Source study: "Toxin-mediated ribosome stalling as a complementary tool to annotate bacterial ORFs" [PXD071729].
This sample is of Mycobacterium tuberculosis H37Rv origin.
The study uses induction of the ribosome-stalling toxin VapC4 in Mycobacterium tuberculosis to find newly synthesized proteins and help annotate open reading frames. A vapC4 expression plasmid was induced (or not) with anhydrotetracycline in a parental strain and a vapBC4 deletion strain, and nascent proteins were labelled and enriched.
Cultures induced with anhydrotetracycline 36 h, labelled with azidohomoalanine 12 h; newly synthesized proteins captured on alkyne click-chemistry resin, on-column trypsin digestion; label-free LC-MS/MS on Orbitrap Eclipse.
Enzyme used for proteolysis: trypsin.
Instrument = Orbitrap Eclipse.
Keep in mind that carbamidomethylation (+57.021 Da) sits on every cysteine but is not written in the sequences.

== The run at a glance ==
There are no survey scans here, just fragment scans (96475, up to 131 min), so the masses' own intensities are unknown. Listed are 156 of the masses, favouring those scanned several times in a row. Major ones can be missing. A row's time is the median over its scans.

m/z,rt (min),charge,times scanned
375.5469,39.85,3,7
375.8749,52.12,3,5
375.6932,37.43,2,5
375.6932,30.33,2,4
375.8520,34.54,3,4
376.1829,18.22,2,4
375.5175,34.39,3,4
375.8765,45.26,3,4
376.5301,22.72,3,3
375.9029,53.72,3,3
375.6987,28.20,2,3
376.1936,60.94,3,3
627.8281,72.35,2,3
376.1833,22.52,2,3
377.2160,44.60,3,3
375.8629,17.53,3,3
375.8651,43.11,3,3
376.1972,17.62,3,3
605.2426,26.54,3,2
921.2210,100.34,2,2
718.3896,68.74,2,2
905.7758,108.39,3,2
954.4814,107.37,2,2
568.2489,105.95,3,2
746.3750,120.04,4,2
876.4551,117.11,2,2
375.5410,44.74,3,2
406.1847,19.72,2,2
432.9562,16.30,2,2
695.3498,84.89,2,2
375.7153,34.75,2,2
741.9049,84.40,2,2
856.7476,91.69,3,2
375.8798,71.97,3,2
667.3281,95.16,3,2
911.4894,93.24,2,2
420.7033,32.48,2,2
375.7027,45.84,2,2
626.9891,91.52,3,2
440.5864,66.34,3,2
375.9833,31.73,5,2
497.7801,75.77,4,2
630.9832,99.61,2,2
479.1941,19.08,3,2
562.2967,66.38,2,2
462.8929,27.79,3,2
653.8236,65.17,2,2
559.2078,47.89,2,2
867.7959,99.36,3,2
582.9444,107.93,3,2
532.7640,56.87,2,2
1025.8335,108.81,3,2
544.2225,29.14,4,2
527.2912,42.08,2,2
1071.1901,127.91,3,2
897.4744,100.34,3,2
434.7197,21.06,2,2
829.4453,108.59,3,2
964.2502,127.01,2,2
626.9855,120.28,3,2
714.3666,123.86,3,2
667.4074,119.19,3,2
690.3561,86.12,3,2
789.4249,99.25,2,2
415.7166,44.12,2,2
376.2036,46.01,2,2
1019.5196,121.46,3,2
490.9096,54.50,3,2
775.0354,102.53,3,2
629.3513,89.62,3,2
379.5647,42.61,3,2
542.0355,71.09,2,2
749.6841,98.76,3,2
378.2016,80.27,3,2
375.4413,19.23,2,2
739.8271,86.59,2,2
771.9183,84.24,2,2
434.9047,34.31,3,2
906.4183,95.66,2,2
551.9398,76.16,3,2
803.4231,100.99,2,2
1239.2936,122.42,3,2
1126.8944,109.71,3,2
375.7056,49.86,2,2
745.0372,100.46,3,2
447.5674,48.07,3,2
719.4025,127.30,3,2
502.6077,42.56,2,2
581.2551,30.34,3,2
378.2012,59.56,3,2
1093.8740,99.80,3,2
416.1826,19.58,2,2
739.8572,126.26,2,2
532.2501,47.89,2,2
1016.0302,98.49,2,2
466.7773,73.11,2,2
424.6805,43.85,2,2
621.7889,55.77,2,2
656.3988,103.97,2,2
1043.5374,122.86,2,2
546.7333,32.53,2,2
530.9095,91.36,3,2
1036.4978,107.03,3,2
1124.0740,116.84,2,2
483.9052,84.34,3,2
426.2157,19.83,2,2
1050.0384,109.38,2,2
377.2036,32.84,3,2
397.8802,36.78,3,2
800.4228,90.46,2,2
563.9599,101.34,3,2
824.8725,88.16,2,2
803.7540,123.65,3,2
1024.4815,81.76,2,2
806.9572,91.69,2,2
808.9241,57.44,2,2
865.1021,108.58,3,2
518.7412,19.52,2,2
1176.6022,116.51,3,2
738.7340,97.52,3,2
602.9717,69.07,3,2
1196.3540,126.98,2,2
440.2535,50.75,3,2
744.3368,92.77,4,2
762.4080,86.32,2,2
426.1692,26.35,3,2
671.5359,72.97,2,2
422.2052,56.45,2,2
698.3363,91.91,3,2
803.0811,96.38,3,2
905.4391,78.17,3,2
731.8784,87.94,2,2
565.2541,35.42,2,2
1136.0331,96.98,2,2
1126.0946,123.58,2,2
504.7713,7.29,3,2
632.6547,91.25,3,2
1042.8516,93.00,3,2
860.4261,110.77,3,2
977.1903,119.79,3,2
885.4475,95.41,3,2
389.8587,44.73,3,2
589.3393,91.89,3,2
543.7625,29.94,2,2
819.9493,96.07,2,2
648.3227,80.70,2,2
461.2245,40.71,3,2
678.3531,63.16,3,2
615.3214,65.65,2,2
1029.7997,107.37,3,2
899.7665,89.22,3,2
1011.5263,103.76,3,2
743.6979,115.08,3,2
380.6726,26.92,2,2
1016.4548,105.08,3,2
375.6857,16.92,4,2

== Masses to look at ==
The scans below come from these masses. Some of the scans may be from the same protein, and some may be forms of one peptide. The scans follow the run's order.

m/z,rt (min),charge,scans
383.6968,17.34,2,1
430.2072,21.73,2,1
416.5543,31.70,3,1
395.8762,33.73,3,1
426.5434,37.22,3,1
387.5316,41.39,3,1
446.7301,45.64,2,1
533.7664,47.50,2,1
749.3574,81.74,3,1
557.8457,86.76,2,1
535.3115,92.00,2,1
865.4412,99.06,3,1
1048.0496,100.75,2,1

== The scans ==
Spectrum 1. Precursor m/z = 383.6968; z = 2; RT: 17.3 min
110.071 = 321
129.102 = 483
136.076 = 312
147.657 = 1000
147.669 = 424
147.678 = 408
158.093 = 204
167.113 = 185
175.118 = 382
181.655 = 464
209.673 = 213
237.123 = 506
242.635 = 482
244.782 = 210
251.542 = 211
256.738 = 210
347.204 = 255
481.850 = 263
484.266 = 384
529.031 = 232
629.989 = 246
ID: no reliable match

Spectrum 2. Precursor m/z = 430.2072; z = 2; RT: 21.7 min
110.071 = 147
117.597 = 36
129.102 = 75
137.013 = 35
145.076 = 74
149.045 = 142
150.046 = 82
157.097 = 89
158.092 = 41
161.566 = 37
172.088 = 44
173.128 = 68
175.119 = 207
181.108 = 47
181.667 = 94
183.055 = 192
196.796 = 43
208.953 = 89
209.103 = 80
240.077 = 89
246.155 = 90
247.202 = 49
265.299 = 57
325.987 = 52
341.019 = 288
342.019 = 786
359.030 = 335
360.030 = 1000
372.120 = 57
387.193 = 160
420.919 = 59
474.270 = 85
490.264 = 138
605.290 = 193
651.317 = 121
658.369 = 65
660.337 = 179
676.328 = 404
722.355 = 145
ID: HAFEEAR
Estimated confidence: probable
From: Universal stress protein Rv3134c (Rv3134c, P9WFD3)
Fragment matches: 175.119 (y(1)); 110.071 (Imm-H); 722.355 (y(6)); 651.317 (y(5)); 246.155 (y(2)); 209.103 (b(2)); 181.108 (a(2)); 158.092 (y(1)-NH3)

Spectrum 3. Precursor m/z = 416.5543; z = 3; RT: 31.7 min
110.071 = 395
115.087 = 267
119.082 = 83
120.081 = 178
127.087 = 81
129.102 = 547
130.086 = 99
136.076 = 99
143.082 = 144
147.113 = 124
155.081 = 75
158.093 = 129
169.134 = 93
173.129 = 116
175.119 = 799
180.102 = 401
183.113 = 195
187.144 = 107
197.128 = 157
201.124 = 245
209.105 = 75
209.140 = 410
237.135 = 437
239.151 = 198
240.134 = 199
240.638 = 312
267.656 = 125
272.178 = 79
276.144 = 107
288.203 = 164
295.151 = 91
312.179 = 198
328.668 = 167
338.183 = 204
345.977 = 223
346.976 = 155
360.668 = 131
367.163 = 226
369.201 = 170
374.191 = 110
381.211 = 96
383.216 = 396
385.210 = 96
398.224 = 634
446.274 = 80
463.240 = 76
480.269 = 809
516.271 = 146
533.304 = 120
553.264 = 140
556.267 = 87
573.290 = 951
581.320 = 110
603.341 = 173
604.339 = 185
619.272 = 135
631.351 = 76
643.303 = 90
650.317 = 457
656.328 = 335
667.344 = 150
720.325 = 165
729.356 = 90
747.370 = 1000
ID: HVTLTDTPAHR
Estimated confidence: confident
From: Trehalose-binding lipoprotein LpqY (lpqY, P9WGU9)
Fragment matches: 480.269 (y(4)); 175.119 (y(1)); 237.135 (b(2)); 209.140 (a(2)); 383.216 (y(3)); 110.071 (Imm-H); 240.638 (y(4) 2+); 338.183 (b(3)); 312.179 (y(2)); 667.344 (b(6)); 158.093 (y(1)-NH3); 267.656 (b(5)-H2O 2+); 581.320 (y(5)); 295.151 (y(2)-NH3); 463.240 (y(4)-NH3)

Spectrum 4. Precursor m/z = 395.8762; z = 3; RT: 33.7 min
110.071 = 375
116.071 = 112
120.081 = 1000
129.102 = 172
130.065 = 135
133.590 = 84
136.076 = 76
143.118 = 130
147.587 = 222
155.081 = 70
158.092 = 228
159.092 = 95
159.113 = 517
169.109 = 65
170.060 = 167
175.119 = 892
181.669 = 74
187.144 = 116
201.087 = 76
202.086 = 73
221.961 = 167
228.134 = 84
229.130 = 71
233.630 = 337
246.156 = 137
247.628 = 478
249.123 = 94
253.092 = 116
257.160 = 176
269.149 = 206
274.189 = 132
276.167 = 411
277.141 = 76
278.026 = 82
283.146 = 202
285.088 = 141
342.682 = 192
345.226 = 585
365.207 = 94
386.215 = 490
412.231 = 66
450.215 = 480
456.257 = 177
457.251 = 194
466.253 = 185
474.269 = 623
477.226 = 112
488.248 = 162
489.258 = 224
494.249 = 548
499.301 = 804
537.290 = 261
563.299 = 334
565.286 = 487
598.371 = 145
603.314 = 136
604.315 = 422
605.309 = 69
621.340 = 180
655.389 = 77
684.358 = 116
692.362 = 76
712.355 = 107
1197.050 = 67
ID: HRAEAFEAVR
Estimated confidence: confident
From: Trehalose-binding lipoprotein LpqY (lpqY, P9WGU9)
Fragment matches: 120.081 (Imm-F); 175.119 (y(1)); 474.269 (y(4)); 345.226 (y(3)); 494.249 (b(4)); 565.286 (b(5)); 247.628 (b(4) 2+); 604.315 (y(5)-NH3); 110.071 (Imm-H); 537.290 (a(5)); 158.092 (y(1)-NH3); 147.587 (b(2) 2+); 283.146 (b(5) 2+); 466.253 (a(4)); 621.340 (y(5)); 456.257 (y(4)-H2O); 257.160 (y(2)-NH3); 274.189 (y(2)); 684.358 (a(6)); 477.226 (b(4)-NH3); 712.355 (b(6)); 365.207 (b(3)); 201.087 (int. AE); 277.141 (b(2)-NH3)

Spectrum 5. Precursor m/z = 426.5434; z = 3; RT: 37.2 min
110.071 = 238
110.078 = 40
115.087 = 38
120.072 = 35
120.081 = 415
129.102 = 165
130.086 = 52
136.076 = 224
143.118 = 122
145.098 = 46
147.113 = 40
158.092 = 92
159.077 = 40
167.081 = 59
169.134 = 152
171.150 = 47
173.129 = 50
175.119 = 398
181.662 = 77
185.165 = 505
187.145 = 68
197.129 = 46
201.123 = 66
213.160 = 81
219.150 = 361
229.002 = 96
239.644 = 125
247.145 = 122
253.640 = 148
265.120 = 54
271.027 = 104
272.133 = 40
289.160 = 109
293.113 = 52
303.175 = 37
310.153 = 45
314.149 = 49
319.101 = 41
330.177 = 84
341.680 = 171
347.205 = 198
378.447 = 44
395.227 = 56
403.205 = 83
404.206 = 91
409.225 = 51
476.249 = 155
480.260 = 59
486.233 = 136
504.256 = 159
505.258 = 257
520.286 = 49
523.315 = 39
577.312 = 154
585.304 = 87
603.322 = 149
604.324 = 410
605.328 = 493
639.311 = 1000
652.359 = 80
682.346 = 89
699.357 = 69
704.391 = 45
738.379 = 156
ID: no reliable match

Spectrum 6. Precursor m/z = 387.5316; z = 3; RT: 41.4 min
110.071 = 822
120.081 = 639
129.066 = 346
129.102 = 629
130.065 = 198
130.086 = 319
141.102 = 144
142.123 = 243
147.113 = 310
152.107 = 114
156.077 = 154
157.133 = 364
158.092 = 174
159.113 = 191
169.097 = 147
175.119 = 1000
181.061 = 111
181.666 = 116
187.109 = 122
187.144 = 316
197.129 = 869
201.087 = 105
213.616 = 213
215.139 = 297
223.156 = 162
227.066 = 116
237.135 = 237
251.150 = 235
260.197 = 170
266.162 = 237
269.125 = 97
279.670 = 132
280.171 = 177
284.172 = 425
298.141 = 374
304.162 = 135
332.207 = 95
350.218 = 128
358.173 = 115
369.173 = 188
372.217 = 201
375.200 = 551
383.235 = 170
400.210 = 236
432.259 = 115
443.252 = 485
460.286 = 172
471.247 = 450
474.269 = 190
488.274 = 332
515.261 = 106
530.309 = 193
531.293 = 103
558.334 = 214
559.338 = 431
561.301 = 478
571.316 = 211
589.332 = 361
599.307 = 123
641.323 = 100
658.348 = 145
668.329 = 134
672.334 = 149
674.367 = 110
ID: unknown
Seems to contain ions of: RGWAQSVAER/3 at m/z 387.20, with 175.119 (y(1)); 304.162 (y(2)); 375.200 (y(3)); 400.210 (b(3)); 471.247 (b(4)); 474.269 (y(4)); 561.301 (y(5)); 599.307 (b(5))

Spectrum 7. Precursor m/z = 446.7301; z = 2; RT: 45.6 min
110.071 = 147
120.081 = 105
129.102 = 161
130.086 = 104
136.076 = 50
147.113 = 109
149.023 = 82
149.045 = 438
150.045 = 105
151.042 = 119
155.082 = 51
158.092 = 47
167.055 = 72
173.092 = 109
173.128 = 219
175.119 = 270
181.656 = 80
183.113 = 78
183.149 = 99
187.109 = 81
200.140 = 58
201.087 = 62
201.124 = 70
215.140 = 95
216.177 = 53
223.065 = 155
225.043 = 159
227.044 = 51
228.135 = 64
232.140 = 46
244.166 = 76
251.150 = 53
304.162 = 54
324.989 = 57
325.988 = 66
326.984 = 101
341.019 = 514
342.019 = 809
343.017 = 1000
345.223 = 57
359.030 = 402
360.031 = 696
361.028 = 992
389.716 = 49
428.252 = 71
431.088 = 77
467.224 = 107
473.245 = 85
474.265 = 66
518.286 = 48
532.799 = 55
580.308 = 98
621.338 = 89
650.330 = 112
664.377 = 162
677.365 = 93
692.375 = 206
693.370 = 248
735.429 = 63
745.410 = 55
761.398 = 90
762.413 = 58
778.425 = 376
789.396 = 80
Compared with scan 4, the neutral mass is about 293.16 Da lighter. The peaks in common include that scan's y(1), y(3), y(4) and y(5). Shifted by that mass: scan 4's b(4) to 201.087 (b(2) here).
ID: AEAFEAVR
Estimated confidence: probable
From: Trehalose-binding lipoprotein LpqY (lpqY, P9WGU9)
Fragment matches: 175.119 (y(1)); 692.375 (y(6)); 173.092 (a(2)); 120.081 (Imm-F); 621.338 (y(5)); 474.265 (y(4)); 201.087 (b(2)); 345.223 (y(3)); 158.092 (y(1)-NH3)

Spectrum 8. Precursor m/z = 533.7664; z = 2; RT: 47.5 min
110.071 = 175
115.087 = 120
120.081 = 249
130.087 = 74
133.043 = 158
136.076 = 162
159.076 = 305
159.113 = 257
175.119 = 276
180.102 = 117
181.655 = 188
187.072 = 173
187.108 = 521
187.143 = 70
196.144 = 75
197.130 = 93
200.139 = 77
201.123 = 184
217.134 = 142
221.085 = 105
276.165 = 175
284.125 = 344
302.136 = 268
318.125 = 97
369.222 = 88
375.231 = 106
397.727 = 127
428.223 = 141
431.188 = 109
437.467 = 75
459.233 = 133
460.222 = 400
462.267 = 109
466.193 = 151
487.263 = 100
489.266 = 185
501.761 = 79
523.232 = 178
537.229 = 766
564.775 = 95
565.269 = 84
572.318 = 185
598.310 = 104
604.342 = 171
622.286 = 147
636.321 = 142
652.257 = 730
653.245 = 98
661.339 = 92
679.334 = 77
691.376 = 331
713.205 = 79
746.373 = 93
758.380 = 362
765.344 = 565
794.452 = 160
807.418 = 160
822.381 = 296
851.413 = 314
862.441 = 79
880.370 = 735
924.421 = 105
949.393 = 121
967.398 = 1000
ID: unidentified
Seems to contain ions of: VSDLDAMCR/2 at m/z 533.74, with 175.119 (y(1)); 187.108 (b(2)); 302.136 (b(3)); 466.193 (y(3)); 537.229 (y(4)); 652.257 (y(5)); 765.344 (y(6)); 880.370 (y(7)); 967.398 (y(8))

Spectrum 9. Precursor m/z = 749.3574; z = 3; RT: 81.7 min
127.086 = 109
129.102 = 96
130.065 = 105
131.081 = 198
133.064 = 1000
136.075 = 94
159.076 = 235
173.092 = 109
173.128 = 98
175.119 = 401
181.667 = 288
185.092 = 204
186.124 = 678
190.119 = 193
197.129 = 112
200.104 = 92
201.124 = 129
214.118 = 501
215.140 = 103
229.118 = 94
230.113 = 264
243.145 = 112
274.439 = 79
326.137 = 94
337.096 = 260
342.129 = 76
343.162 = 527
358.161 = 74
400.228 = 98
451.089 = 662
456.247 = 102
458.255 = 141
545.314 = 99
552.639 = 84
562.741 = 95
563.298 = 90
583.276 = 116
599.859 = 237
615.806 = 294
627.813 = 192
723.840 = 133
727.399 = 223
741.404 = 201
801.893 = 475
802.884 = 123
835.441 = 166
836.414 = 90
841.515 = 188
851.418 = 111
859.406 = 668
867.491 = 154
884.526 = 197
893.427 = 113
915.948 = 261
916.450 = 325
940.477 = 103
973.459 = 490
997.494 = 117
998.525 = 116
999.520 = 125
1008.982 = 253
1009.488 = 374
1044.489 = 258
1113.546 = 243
ID: SAAADIDGVTDAEDRVDELGAR
Estimated confidence: confident
From: Tetratrico peptide repeat group 5 domain-containing protein (Rv1691, O33193)
Fragment matches: 859.406 (y(16) 2+); 214.118 (int. AAA); 973.459 (y(18) 2+); 801.893 (y(15) 2+); 175.119 (y(1)); 1009.488 (y(19) 2+ isotope); 916.450 (y(17) 2+ isotope); 615.806 (y(11) 2+); 230.113 (b(3)); 915.948 (y(17) 2+); 1044.489 (y(20) 2+); 1008.982 (y(19) 2+); 159.076 (b(2)); 131.081 (a(2)); 458.255 (y(8) 2+); 723.840 (y(13) 2+); 545.314 (y(5)); 358.161 (int. DEL)

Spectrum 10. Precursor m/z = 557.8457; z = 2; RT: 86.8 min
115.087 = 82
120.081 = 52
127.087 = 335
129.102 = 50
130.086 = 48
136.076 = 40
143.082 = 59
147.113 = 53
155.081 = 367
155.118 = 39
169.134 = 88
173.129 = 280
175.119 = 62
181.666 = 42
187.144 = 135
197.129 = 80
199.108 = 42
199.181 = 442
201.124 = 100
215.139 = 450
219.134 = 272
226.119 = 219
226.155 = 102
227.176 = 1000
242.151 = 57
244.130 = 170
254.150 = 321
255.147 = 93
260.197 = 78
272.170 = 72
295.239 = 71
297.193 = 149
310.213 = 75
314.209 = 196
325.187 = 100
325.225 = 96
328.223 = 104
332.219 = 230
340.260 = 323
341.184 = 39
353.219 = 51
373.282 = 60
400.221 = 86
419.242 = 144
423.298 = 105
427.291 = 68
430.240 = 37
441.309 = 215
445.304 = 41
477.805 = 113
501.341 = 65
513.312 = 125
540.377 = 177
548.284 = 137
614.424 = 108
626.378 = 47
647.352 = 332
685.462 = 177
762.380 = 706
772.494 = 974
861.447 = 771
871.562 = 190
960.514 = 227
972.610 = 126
ID: AATVSALQILK
Estimated confidence: confident
From: Trehalose-binding lipoprotein LpqY (lpqY, P9WGU9)
Fragment matches: 772.494 (y(7)); 226.119 (b(3)-H2O); 871.562 (y(8)); 685.462 (y(6)); 244.130 (b(3)); 972.610 (y(9)); 477.805 (y(9)-H2O 2+); 614.424 (y(5)); 325.187 (b(4)-H2O); 400.221 (int. SALQ); 115.087 (a(2)); 260.197 (y(2)); 501.341 (y(4)); 373.282 (y(3)); 143.082 (b(2)); 147.113 (y(1)); 129.102 (y(1)-H2O); 130.086 (y(1)-NH3)

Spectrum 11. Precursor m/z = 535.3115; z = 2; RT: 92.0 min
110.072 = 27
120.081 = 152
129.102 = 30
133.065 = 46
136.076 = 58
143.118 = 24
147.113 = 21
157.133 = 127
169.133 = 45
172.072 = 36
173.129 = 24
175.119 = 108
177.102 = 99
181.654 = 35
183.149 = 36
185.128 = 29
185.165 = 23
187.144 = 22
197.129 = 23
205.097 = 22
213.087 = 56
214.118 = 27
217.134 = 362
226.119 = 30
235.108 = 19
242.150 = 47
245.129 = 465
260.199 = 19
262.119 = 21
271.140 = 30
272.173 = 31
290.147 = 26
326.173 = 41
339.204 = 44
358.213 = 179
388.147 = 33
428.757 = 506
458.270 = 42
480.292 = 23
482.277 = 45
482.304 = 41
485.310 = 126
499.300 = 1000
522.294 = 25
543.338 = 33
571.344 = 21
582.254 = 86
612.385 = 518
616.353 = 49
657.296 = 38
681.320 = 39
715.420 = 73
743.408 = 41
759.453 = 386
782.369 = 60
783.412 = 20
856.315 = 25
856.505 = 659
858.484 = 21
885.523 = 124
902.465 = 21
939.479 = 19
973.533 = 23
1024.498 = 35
ID: GGVPFLPLNR
Estimated confidence: confident
From: Trehalose-binding lipoprotein LpqY (lpqY, P9WGU9)
Fragment matches: 499.300 (y(4)); 856.505 (y(7)); 612.385 (y(5)); 428.757 (y(7) 2+); 245.129 (int. PF); 759.453 (y(6)); 217.134 (int. PF-CO); 358.213 (int. PFL); 120.081 (Imm-F); 175.119 (y(1)); 169.133 (int. VP-CO); 482.277 (y(4)-NH3); 214.118 (b(3)); 197.129 (int. VP)
Another precursor seems to contribute: AIGLVMPQLK/2 at m/z 535.33, with 147.113 (y(1)); 185.128 (b(2)); 242.150 (b(3)); 260.199 (y(2)); 485.310 (y(4)); 616.353 (y(5)); 715.420 (y(6)); 885.523 (y(8))

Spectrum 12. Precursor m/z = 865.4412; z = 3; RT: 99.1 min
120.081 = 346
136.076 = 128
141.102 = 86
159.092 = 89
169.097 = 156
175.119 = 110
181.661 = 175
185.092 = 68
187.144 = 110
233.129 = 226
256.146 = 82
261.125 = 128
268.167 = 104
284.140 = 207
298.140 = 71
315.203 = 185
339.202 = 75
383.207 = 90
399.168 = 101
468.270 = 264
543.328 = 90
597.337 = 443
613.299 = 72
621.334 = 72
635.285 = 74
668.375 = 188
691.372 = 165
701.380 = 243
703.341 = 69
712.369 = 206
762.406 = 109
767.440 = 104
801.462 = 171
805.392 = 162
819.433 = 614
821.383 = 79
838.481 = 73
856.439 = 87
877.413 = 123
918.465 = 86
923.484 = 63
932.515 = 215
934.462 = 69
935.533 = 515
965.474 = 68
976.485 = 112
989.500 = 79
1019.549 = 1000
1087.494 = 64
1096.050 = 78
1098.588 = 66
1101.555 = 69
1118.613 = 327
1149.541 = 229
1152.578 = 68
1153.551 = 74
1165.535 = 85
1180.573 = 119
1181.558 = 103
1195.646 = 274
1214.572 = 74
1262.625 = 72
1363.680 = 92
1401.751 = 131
ID: IAYDASQQVFGFAPYPAVAPGQPAK isolated at M+1
Estimated confidence: probable
From: Trehalose-binding lipoprotein LpqY (lpqY, P9WGU9)
Fragment matches: 935.533 (y(10)); 597.337 (y(6)); 120.081 (Imm-F); 1195.646 (y(12)); 468.270 (y(10) 2+); 668.375 (y(7)); 315.203 (y(3)); 136.076 (Imm-Y); 877.413 (b(8)); 1180.573 (b(11)); 976.485 (b(9)); 268.167 (int. PAV); 767.440 (y(8)); 339.202 (int. PAVA); 838.481 (y(9)); 1152.578 (a(11)); 1098.588 (y(11))

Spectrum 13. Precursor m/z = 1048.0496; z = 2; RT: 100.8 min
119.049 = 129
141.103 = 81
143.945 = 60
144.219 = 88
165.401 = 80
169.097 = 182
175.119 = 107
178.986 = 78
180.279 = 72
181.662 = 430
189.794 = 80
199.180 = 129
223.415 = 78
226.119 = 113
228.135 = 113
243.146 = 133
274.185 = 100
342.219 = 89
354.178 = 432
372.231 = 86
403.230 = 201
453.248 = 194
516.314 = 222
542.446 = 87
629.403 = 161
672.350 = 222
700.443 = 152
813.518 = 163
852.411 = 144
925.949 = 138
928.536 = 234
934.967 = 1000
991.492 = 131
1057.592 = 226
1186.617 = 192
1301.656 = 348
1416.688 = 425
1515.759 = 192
ID: LLPAGQVDDEEDLALLEVR
Estimated confidence: confident
From: Segregation and condensation protein A (scpA, O33208)
Fragment matches: 934.967 (y(17) 2+); 354.178 (int. PAGQ); 1416.688 (y(12)); 1301.656 (y(11)); 928.536 (y(8)); 1057.592 (y(9)); 516.314 (y(4)); 403.230 (y(3)); 453.248 (int. PAGQV); 1515.759 (y(13)); 1186.617 (y(10)); 169.097 (int. PA); 813.518 (y(7)); 629.403 (y(5)); 700.443 (y(6)); 925.949 (y(17)-H2O 2+); 199.180 (a(2)); 228.135 (int. QV); 226.119 (int. PAG); 175.119 (y(1)); 274.185 (y(2)); 141.103 (int. PA-CO)

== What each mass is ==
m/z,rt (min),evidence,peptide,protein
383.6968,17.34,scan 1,unknown,-
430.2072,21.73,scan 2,HAFEEAR,Rv3134c
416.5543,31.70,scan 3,HVTLTDTPAHR,lpqY
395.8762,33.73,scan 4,HRAEAFEAVR,lpqY
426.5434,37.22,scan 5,unknown,-
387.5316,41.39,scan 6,unknown,-
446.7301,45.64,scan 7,AEAFEAVR,lpqY
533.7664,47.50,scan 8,unknown,-
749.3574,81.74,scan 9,SAAADIDGVTDAEDRVDELGAR,Tetratrico peptide repeat group 5 domain-containing protein (O33193)
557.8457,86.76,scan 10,AATVSALQILK,lpqY
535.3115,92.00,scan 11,GGVPFLPLNR,lpqY
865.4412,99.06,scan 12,IAYDASQQVFGFAPYPAVAPGQPAK isolated at M+1,lpqY
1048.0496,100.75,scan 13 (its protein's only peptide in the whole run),LLPAGQVDDEEDLALLEVR,scpA (rests on one peptide)

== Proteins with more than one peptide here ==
- Scans 3, 4, 7, 10, 11 and 12: 6 peptides of Trehalose-binding lipoprotein LpqY (lpqY, P9WGU9). These scans cover residues 220-241, 290-299, 322-346 and 362-371 of its 468 residues.